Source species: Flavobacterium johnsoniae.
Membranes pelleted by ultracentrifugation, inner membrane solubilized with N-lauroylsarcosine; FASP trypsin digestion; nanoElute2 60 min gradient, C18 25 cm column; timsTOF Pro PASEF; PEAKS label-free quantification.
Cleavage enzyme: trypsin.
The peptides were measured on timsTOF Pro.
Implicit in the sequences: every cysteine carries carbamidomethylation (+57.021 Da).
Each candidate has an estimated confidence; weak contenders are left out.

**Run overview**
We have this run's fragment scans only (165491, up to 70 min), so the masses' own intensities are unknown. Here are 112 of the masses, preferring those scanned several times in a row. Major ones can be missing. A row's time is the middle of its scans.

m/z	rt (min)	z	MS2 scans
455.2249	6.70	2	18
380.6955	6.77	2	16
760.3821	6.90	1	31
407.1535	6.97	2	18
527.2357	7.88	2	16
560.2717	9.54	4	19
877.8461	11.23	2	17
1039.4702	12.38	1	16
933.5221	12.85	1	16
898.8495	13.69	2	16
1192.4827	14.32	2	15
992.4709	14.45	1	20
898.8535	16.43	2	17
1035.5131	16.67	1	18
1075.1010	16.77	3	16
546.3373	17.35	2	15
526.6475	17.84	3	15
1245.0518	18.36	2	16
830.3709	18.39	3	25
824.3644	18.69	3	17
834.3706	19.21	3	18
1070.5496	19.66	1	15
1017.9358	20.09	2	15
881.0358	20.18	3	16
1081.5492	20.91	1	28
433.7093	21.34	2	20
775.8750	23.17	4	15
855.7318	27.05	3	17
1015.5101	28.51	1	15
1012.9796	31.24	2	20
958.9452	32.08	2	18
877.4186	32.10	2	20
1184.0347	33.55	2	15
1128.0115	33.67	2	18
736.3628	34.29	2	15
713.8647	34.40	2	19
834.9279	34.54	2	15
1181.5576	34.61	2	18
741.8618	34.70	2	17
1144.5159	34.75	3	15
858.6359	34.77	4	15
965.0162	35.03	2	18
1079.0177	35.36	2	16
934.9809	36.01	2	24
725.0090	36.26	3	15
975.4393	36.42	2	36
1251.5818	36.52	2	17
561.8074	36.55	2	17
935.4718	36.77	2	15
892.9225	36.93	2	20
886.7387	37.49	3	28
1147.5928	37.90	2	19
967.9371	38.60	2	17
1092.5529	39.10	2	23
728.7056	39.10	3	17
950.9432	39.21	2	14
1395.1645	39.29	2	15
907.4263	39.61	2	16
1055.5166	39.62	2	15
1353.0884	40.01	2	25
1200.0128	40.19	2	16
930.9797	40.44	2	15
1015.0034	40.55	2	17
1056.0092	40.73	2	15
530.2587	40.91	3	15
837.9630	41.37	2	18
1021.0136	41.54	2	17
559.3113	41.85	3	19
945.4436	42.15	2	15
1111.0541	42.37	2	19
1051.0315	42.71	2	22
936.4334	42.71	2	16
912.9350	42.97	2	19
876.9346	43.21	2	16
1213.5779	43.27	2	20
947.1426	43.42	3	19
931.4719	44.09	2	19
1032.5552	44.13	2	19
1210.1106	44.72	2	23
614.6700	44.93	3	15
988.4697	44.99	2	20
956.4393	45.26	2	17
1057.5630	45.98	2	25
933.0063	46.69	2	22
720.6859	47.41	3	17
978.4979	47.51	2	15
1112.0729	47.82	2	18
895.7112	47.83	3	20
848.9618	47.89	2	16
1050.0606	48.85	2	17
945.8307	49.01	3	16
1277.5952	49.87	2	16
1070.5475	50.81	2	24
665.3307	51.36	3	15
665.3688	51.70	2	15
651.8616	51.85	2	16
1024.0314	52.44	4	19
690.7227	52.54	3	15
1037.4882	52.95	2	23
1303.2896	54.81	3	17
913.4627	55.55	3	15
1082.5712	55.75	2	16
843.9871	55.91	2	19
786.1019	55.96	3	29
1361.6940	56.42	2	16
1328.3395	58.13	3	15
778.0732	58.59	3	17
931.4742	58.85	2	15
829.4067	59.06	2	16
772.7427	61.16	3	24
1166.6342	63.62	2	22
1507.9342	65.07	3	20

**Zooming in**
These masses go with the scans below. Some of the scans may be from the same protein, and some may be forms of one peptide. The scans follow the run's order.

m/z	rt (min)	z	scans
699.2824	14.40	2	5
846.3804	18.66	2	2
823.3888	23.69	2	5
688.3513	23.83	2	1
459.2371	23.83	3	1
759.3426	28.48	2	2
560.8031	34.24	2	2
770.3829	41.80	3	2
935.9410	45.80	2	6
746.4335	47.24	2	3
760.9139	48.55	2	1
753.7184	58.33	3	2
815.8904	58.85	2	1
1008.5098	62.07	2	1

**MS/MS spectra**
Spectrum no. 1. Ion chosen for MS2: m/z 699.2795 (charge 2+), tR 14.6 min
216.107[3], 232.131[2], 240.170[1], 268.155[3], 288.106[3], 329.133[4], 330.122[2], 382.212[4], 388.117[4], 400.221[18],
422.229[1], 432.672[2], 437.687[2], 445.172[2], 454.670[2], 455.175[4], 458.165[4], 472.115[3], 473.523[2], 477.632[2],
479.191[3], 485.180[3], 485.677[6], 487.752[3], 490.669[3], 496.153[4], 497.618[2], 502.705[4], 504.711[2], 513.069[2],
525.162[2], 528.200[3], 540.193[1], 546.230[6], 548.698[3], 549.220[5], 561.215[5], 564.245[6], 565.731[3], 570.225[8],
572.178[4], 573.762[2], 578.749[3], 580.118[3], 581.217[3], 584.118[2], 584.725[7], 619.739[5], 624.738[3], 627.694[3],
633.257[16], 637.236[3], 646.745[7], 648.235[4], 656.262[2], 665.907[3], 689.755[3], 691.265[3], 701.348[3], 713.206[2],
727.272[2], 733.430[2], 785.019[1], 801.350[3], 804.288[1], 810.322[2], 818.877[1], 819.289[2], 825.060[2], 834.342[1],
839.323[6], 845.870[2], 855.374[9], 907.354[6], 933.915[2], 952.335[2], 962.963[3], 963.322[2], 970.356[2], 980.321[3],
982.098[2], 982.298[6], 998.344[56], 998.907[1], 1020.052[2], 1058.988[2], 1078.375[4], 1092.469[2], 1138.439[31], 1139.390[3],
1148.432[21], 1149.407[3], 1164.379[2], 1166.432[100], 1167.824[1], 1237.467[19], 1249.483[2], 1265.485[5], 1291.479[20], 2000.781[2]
Putative IDs:
- ERYDCNCPAVN (90%)
Annotation: 1166.432 (b9); 998.344 (b7); 1138.439 (a9); 1148.432 (b9-H2O); 400.221 (y4); 633.257 (b10 2+); 564.245 (b4); 546.230 (b4-H2O); 1265.485 (b10); 1078.375 (b8-NH3); 382.212 (y4-H2O); 490.669 (b7-H2O 2+); 1149.407 (b9-NH3); 624.738 (b10-NH3 2+); 980.321 (b7-H2O); 970.356 (a7); 232.131 (y2)

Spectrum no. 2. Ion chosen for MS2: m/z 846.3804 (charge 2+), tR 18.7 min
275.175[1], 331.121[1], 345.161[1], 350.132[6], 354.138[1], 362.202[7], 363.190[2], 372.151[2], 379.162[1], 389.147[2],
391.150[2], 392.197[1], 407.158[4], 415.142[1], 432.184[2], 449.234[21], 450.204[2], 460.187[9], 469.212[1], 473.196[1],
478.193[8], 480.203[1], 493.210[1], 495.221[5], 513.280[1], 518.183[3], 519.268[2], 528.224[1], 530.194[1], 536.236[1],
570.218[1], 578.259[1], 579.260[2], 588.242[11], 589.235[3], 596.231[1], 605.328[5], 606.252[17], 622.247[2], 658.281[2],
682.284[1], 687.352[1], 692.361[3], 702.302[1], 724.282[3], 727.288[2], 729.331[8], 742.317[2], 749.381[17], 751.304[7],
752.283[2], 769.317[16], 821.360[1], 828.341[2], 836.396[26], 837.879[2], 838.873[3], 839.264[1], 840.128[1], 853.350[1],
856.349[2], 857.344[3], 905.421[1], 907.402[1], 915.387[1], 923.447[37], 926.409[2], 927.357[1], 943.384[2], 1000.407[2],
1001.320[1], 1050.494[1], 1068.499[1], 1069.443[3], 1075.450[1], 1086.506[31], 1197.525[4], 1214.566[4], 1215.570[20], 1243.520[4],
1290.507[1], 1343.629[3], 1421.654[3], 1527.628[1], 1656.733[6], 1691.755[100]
Putative IDs:
- SFDGAQYSSGSGVSSQK (99%)
Annotation: 1691.755 (p); 923.447 (y10); 1086.506 (y11); 449.234 (y4); 749.381 (y8); 606.252 (b6); 769.317 (b7); 588.242 (b6-H2O); 460.187 (b5-H2O); 478.193 (b5); 729.331 (y15 2+); 751.304 (b7-H2O); 362.202 (y3); 350.132 (b3); 605.328 (y6); 1197.525 (y12-NH3); 1214.566 (y12); 1243.520 (b13); 407.158 (b4); 589.235 (b6-NH3); 692.361 (y7); 372.151 (internal DGAQ); 389.147 (b4-H2O); 943.384 (b9); 856.349 (b8); 1000.407 (b10); 752.283 (b7-NH3); 837.879 (p-NH3 2+); 1068.499 (y11-H2O); 578.259 (a6); 379.162 (a4); 1527.628 (b16-H2O); 275.175 (y2); 915.387 (a9); 905.421 (y10-H2O)

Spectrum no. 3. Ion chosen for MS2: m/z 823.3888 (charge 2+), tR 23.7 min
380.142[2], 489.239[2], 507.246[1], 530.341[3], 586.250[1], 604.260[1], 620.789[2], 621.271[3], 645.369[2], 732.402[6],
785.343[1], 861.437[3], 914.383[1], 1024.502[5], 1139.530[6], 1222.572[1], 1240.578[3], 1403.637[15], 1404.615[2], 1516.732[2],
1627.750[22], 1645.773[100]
Putative IDs:
- ELYTDYESDNLRK (99%)
Annotation: 1645.773 (p); 1403.637 (y11); 732.402 (y6); 1139.530 (y9); 1024.502 (y8); 530.341 (y4); 1240.578 (y10); 861.437 (y7); 620.789 (y10 2+); 489.239 (b4-H2O); 645.369 (y5); 1516.732 (y12); 507.246 (b4); 785.343 (b6); 604.260 (b5-H2O); 914.383 (b7); 1222.572 (y10-H2O)

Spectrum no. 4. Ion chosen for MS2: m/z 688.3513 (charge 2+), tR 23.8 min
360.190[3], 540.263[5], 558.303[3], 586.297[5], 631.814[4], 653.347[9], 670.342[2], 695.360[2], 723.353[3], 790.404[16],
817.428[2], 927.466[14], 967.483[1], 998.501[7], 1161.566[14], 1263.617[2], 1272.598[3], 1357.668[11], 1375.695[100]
Putative IDs:
- LTYAHHIMFSR (99%)
Annotation: 1375.695 (p); 790.404 (y6); 927.466 (y7); 1161.566 (y9); 653.347 (y5); 998.501 (y8); 586.297 (b5); 540.263 (y4); 631.814 (y10 2+); 723.353 (b6); 558.303 (a5); 360.190 (b3-H2O); 695.360 (a6); 967.483 (b8)

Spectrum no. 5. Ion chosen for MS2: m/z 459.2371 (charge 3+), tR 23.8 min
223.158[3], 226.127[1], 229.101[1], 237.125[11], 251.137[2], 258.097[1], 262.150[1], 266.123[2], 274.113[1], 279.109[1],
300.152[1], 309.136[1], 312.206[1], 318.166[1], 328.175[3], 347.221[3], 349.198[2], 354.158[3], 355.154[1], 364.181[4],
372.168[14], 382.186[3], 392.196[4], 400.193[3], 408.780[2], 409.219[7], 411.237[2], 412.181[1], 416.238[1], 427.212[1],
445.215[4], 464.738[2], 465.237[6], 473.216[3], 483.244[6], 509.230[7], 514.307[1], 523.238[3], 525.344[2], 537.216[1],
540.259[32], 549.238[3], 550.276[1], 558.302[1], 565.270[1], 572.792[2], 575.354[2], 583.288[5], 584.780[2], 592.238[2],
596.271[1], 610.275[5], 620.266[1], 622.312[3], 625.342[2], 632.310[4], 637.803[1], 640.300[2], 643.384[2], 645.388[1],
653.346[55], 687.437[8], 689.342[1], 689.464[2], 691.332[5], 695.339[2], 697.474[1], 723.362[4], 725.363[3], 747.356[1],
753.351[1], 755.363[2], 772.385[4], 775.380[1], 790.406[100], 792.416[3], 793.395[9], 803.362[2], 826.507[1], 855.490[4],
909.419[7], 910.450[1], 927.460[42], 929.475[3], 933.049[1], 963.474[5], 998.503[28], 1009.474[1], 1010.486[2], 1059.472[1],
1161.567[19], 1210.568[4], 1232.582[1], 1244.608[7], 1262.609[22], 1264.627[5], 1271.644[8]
The same neutral mass as scan 4, at another charge and at about the same time. Shared peaks include that scan's b6, y4, y5, y6, y7, y8 and y9.
Putative IDs:
- LTYAHHIMFSR (99%)
Annotation: 790.406 (y6); 653.346 (y5); 927.460 (y7); 540.259 (y4); 998.503 (y8); 1262.609 (y10); 1161.567 (y9); 372.168 (internal YAH); 1244.608 (y10-H2O); 509.230 (internal YAHH); 409.219 (y3); 392.196 (y3-NH3); 723.362 (b6); 772.385 (y6-H2O); 523.238 (y4-NH3); 473.216 (internal TYAH); 318.166 (y5-H2O 2+); 262.150 (y2); 910.450 (y7-NH3)

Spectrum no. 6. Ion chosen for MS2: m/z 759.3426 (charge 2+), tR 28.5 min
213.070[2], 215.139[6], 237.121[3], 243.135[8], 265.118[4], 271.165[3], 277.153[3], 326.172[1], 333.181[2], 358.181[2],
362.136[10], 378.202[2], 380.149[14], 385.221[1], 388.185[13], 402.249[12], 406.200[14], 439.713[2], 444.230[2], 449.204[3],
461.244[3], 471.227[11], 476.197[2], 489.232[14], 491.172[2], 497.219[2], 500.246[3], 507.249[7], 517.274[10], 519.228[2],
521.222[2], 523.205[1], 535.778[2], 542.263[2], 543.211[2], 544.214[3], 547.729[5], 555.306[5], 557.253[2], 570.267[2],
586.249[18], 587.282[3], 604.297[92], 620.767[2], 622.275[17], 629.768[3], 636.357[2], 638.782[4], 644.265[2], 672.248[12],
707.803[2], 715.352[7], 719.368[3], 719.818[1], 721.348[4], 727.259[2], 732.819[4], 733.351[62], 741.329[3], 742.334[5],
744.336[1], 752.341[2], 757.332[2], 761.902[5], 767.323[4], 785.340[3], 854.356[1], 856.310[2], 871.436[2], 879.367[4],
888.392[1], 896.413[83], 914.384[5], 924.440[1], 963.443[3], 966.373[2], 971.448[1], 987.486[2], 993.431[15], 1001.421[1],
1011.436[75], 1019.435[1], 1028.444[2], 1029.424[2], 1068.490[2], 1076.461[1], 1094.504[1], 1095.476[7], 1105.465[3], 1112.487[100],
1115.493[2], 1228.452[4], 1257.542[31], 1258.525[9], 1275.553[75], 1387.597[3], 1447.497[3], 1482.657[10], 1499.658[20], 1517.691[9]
Against scan 3, the neutral mass is about 128.09 Da lighter. The peaks in common include scan 3's b4, b6 and b7. Shifted by that mass: scan 3's y4 to 402.249 (y3 here), y5 to 517.274 (y4 here), y7 to 733.351 (y6 here), y8 to 896.413 (y7 here), y9 to 1011.436 (y8 here).
Putative IDs:
- ELYTDYESDNLR (99%)
Annotation: 1112.487 (y9); 896.413 (y7); 1275.553 (y10); 1011.436 (y8); 733.351 (y6); 1257.542 (y10-H2O); 622.275 (b5); 993.431 (y8-H2O); 406.200 (b3); 489.232 (b4-H2O); 380.149 (internal YTD); 388.185 (b3-H2O); 402.249 (y3); 517.274 (y4); 362.136 (internal YTD-H2O); 1517.691 (p); 1258.525 (y10-NH3); 243.135 (b2); 1095.476 (y9-NH3); 507.249 (b4); 215.139 (a2); 914.384 (b7); 265.118 (internal YT); 767.323 (b6-H2O); 587.282 (y5-NH3); 785.340 (b6); 629.768 (y10-NH3 2+); 500.246 (y4-NH3); 497.219 (y8-H2O 2+); 378.202 (a3); 543.211 (internal YTDY); 1001.421 (b8); 385.221 (y3-NH3)

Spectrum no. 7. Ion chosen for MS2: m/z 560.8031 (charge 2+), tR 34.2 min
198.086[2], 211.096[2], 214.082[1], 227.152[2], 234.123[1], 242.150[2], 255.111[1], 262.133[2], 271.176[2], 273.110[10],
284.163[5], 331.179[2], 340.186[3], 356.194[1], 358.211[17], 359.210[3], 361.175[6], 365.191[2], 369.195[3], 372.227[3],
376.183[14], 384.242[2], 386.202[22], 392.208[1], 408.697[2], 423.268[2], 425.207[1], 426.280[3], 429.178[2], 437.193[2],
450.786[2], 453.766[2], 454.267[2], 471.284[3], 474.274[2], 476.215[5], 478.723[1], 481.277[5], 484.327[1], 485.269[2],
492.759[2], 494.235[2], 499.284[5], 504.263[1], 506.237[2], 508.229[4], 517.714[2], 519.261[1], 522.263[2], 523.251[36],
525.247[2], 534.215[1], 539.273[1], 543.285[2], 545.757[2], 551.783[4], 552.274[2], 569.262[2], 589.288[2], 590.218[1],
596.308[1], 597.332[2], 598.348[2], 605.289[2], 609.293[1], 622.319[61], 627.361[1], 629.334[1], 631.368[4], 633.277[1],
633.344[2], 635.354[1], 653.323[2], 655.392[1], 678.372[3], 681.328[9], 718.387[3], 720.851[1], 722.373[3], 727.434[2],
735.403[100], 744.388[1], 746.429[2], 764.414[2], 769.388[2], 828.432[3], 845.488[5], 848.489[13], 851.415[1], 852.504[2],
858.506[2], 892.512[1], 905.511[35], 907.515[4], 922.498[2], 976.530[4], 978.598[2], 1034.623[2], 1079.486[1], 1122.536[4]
Putative IDs:
- SGAGIIVFNDK (99%)
Annotation: 735.403 (y6); 622.319 (y5); 523.251 (y4); 905.511 (y8); 386.202 (b5); 358.211 (a5); 376.183 (y3); 848.489 (y7); 499.284 (b6); 481.277 (b6-H2O); 476.215 (internal VFND); 976.530 (y9); 718.387 (y6-NH3); 605.289 (y5-NH3); 598.348 (b7); 474.274 (internal IVFN); 242.150 (internal AGI); 198.086 (b3-H2O); 255.111 (b4-H2O)

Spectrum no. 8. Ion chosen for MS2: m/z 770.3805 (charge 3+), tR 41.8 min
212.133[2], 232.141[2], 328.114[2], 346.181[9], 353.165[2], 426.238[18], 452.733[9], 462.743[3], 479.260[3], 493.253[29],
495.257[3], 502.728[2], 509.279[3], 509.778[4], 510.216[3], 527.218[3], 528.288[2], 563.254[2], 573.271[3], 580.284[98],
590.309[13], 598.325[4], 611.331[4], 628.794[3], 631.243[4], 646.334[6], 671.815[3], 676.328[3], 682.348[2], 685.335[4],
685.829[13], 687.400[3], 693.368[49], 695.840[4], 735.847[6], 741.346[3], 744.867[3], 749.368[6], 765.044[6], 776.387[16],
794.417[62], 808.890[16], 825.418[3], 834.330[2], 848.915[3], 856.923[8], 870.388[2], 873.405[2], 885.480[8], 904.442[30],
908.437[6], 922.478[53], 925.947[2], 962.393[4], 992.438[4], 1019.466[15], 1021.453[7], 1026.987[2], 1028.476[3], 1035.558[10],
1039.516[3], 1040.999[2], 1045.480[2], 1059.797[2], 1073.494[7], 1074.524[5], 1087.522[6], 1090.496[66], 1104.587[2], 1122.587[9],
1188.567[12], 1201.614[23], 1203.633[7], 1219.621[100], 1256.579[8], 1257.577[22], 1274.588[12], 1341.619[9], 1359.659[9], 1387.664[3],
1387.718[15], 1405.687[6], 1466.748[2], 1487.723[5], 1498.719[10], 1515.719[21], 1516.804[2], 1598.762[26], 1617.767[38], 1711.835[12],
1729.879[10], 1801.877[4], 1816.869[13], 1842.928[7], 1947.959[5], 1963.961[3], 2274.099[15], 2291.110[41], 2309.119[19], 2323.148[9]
Putative IDs:
- KQWFGQEDAPSLQTLSFNGR (99%)
Annotation: 1219.621 (y11); 580.284 (y5); 1090.496 (b9); 794.417 (y7); 922.478 (y8); 693.368 (y6); 904.442 (b7); 493.253 (y4); 1598.762 (b14-H2O); 1201.614 (y11-H2O); 1257.577 (b11-NH3); 1515.719 (b13); 2309.119 (p); 426.238 (internal PSLQ); 808.890 (b14 2+); 1387.718 (y13-H2O); 1019.466 (b8); 590.309 (b4); 685.829 (b12-NH3 2+); 1816.869 (b16); 1711.835 (b15-H2O); 1274.588 (b11); 1498.719 (b13-NH3); 1035.558 (y9); 1729.879 (b15); 346.181 (y3); 452.733 (y8-H2O 2+); 1122.587 (y10); 856.923 (b15-NH3 2+); 1256.579 (b11-H2O); 749.368 (b13-H2O 2+); 1405.687 (y13); 1487.723 (a13); 509.778 (y9-NH3 2+); 685.335 (b12-H2O 2+); 628.794 (b11-H2O 2+); 1387.664 (b12); 1963.961 (b17); 573.271 (b4-NH3); 509.279 (y9-H2O 2+); 676.328 (y6-NH3); 1039.516 (b18 2+); 1026.987 (y18 2+); 1104.587 (y10-H2O); 232.141 (y2); 563.254 (y5-NH3)

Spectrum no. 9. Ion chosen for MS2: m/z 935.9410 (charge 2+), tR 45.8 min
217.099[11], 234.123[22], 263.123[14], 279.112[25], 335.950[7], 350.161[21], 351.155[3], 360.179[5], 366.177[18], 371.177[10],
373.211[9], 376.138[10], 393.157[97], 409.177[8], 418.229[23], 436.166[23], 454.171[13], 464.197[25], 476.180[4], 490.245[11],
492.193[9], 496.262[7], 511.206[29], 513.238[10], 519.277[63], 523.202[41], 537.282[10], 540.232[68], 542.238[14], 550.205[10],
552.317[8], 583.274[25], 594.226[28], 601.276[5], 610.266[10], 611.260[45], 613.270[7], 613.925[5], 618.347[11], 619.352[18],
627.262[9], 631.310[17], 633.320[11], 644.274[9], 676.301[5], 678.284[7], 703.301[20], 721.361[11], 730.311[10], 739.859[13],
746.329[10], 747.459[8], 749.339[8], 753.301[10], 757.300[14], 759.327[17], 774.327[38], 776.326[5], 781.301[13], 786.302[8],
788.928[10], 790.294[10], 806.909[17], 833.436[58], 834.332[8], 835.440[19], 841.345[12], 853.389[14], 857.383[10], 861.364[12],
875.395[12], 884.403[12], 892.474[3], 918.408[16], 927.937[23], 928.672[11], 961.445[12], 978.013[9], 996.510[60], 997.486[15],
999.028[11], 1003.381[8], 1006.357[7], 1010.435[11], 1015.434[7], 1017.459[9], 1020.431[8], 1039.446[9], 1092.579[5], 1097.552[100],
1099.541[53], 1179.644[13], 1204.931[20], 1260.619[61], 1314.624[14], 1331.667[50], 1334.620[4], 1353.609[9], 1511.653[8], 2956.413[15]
Putative IDs:
- NFMFAYTYSQVTGDVK (99%)
Annotation: 1097.552 (y10); 393.157 (b3); 540.232 (b4); 519.277 (y5); 1260.619 (y11); 996.510 (y9); 833.436 (y8); 1331.667 (y12); 611.260 (b5); 523.202 (b4-NH3); 774.327 (b6); 418.229 (y4); 234.123 (a2); 1314.624 (y12-NH3); 757.300 (b6-NH3); 739.859 (y13 2+); 490.245 (y9-NH3 2+); 618.347 (y6); 746.329 (a6); 376.138 (b3-NH3); 1020.431 (b8-H2O)

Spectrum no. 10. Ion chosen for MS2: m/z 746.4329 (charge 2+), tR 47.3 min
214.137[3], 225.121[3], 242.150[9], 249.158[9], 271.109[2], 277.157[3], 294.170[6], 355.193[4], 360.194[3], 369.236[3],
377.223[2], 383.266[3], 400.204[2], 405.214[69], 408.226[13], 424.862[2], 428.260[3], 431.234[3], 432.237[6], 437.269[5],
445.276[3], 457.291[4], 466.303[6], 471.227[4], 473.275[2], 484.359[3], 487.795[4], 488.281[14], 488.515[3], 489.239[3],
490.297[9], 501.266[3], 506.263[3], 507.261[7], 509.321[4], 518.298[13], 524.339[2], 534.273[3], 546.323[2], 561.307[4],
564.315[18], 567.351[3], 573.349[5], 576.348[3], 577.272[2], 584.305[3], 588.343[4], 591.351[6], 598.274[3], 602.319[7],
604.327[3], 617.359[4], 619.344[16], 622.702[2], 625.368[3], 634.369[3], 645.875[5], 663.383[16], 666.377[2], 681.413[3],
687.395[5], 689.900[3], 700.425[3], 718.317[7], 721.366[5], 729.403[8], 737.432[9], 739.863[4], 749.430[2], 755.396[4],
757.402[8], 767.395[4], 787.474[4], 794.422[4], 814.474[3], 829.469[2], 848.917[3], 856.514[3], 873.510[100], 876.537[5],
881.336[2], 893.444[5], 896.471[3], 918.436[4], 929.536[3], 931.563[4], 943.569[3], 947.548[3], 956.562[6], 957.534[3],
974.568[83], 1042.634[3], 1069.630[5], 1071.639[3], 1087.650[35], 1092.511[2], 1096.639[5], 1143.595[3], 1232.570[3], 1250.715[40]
Putative IDs:
- LQYITPIVGVNFK (99%)
Annotation: 873.510 (y8); 974.568 (y9); 405.214 (b3); 1250.715 (y11); 1087.650 (y10); 564.315 (y5); 619.344 (b5); 663.383 (y6); 408.226 (y3); 518.298 (b4); 242.150 (b2); 737.432 (p-H2O 2+); 602.319 (b5-NH3); 466.303 (internal PIVGV); 591.351 (a5); 956.562 (y9-H2O); 1069.630 (y10-H2O); 437.269 (y8 2+); 506.263 (internal QYIT); 277.157 (y2-NH3); 501.266 (b4-NH3); 957.534 (y9-NH3); 225.121 (b2-NH3); 689.900 (y12 2+); 377.223 (a3)

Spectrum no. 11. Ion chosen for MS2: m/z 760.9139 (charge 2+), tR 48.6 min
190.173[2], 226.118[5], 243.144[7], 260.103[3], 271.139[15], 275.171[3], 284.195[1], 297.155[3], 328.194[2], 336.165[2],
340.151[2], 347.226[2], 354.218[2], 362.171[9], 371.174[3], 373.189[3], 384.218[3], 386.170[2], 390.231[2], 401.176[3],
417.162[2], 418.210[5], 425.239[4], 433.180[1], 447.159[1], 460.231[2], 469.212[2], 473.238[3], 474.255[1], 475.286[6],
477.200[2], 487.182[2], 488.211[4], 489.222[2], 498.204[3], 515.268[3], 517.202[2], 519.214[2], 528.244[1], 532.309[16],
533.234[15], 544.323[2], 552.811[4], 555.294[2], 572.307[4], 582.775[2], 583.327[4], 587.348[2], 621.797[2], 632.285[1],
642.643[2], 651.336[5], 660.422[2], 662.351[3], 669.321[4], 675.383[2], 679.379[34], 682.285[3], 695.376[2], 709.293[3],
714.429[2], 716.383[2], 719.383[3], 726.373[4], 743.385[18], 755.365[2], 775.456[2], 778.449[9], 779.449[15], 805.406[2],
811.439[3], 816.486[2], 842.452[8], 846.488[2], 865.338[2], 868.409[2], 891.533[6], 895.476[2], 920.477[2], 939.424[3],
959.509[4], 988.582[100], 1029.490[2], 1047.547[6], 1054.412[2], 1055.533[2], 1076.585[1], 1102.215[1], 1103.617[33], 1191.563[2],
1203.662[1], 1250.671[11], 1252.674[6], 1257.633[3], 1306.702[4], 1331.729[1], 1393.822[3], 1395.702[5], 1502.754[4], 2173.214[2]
Putative IDs:
- GNVFDPIVFGSIQK (99%)
Annotation: 988.582 (y9); 679.379 (y6); 1103.617 (y10); 743.385 (b7); 532.309 (y5); 271.139 (b3); 533.234 (b5); 1250.671 (y11); 362.171 (internal VFD); 778.449 (y7); 842.452 (b8); 243.144 (a3); 475.286 (y4); 891.533 (y8); 418.210 (b4); 425.239 (internal DPIV); 473.238 (internal FDPI); 401.176 (b4-NH3); 662.351 (y6-NH3); 275.171 (y2); 675.383 (y12 2+); 1029.490 (b10-NH3); 1331.729 (y12-H2O)

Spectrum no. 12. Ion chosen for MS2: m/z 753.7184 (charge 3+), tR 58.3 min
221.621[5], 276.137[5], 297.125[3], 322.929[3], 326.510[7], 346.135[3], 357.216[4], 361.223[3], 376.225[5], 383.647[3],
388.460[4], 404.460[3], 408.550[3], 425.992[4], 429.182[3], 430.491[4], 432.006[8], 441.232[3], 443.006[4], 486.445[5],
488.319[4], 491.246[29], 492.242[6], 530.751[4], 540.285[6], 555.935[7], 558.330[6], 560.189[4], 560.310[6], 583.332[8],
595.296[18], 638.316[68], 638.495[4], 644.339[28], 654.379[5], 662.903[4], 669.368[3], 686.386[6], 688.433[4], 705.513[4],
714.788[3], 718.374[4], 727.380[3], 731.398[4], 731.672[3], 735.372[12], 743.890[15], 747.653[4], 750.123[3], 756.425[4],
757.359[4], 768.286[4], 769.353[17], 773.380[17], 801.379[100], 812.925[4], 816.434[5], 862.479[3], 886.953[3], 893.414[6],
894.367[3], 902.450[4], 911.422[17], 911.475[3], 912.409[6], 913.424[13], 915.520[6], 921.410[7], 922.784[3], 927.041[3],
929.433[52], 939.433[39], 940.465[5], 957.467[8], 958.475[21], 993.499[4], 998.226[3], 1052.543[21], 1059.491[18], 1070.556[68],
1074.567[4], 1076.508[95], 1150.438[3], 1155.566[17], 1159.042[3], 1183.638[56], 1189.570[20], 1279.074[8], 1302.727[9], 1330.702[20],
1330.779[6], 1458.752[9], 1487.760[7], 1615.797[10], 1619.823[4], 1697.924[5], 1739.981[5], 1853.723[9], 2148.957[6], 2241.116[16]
Putative IDs:
- DKITWEPSILFQYFDQTK (99%)
Annotation: 801.379 (y6); 1076.508 (y8); 1070.556 (b9); 638.316 (y5); 1183.638 (b10); 929.433 (y7); 491.246 (y4); 644.339 (b5); 1052.543 (b9-H2O); 1189.570 (y9); 1330.702 (b11); 1059.491 (y8-NH3); 595.296 (y9 2+); 911.422 (y7-H2O); 773.380 (b6); 743.890 (y12 2+); 735.372 (y12-NH3 2+); 1615.797 (y13); 1458.752 (b12); 957.467 (b8); 912.409 (y7-NH3); 558.330 (internal PSILF); 686.386 (internal PSILFQ); 376.225 (y3); 357.216 (b3); 441.232 (b4-NH3)

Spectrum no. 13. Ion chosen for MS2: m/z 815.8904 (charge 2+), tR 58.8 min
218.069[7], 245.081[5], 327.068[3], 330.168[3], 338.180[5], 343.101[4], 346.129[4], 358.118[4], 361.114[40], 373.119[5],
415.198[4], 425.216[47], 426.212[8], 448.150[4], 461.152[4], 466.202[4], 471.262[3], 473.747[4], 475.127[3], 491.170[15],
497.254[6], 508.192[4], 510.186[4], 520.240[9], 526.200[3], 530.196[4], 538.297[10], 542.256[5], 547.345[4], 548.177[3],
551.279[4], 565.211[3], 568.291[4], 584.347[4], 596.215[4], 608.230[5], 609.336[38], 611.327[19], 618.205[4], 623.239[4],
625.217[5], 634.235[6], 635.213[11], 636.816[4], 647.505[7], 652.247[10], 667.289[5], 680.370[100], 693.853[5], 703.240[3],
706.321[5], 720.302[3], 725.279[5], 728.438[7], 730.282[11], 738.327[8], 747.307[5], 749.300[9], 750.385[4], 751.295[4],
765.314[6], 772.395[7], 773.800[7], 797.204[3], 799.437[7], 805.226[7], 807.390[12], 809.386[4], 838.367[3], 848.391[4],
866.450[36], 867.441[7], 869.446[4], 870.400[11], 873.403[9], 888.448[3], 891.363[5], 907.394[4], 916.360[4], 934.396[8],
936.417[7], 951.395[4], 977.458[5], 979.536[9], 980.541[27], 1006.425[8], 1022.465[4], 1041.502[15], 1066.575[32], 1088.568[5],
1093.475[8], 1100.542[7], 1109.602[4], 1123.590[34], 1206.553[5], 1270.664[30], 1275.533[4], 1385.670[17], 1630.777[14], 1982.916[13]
Putative IDs:
- NMDFGSLWAALSYR (99%)
Annotation: 680.370 (y6); 425.216 (y3); 361.114 (b3); 609.336 (y5); 866.450 (y7); 1123.590 (y10); 1066.575 (y9); 1270.664 (y11); 1385.670 (y12); 807.390 (p-NH3 2+); 635.213 (b6-NH3); 652.247 (b6); 538.297 (y4); 979.536 (y8); 1093.475 (b10); 634.235 (b6-H2O); 765.314 (b7); 1206.553 (b11); 338.180 (y2); 747.307 (b7-H2O); 951.395 (b8); 343.101 (b3-H2O); 508.192 (b4); 565.211 (b5); 548.177 (b5-NH3)

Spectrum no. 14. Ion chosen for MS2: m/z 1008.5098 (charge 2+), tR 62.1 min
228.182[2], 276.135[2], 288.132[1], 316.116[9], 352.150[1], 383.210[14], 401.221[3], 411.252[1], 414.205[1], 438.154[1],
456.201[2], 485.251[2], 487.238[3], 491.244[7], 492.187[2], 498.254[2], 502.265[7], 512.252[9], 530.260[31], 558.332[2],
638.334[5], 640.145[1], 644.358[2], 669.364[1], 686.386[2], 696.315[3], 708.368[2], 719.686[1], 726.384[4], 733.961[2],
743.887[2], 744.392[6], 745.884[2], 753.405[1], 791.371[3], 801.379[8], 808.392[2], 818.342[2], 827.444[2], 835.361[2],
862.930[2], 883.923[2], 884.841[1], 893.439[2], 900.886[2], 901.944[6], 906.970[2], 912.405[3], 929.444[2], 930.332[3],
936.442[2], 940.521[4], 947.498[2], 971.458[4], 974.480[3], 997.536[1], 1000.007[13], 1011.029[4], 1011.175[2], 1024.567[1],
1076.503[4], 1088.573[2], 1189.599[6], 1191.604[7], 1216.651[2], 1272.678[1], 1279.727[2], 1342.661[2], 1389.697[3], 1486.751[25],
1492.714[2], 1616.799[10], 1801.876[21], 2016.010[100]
Compared with scan 12, this peptide measures about 243.13 Da lighter. Shared peaks include that scan's y4, y6, y7, y8 and y12 2+. Shifted by that mass: scan 12's b5 to 401.221 (b3 here), b6 to 530.260 (b4 here), b9 to 827.444 (b7 here), b10 to 940.521 (b8 here).
Putative IDs:
- ITWEPSILFQYFDQTK (99%)
Annotation: 2016.010 (p); 530.260 (b4); 1486.751 (y12); 1801.876 (y14); 383.210 (b3-H2O); 1000.007 (p-NH3 2+); 512.252 (b4-H2O); 801.379 (y6); 491.244 (y4); 502.265 (a4); 1189.599 (y9); 1076.503 (y8); 940.521 (b8); 401.221 (b3); 912.405 (y7-NH3); 1389.697 (y11); 808.392 (y13 2+); 743.887 (y12 2+); 827.444 (b7); 929.444 (y7); 558.332 (internal PSILF); 686.386 (internal PSILFQ)

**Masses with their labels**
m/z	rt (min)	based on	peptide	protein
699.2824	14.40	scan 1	ERYDCNCPAVN	Type IX secretion system membrane protein PorP/SprF (A5FJB8)
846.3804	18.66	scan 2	SFDGAQYSSGSGVSSQK	Type IX secretion system membrane protein PorP/SprF (A5FJB8)
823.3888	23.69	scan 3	ELYTDYESDNLRK	Type IX secretion system membrane protein PorP/SprF (A5FJB8)
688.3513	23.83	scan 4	LTYAHHIMFSR	Type IX secretion system membrane protein PorP/SprF (A5FJB8)
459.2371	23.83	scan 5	LTYAHHIMFSR	Type IX secretion system membrane protein PorP/SprF (A5FJB8)
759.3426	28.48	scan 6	ELYTDYESDNLR	Type IX secretion system membrane protein PorP/SprF (A5FJB8)
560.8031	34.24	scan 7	SGAGIIVFNDK	Type IX secretion system membrane protein PorP/SprF (A5FJB8)
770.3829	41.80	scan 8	KQWFGQEDAPSLQTLSFNGR	Type IX secretion system membrane protein PorP/SprF (A5FJB8)
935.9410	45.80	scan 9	NFMFAYTYSQVTGDVK	Type IX secretion system membrane protein PorP/SprF (A5FJB8)
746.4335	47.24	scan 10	LQYITPIVGVNFK	Type IX secretion system membrane protein PorP/SprF (A5FJB8)
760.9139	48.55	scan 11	GNVFDPIVFGSIQK	Type IX secretion system membrane protein PorP/SprF (A5FJB8)
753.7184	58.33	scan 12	DKITWEPSILFQYFDQTK	Type IX secretion system membrane protein PorP/SprF (A5FJB8)
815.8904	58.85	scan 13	NMDFGSLWAALSYR	Type IX secretion system membrane protein PorP/SprF (A5FJB8)
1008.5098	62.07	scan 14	ITWEPSILFQYFDQTK	Type IX secretion system membrane protein PorP/SprF (A5FJB8)

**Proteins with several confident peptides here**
- Scans 1, 2, 3, 4, 5, 6, 7, 8, 9, 10, 11, 12, 13 and 14: 13 peptides of Type IX secretion system membrane protein PorP/SprF (Fjoh_1677, A5FJB8). These scans cover residues 57-76, 81-91, 102-112, 139-152, 184-196, 209-226, 239-252, 254-299 and 319-329 of its 329 residues.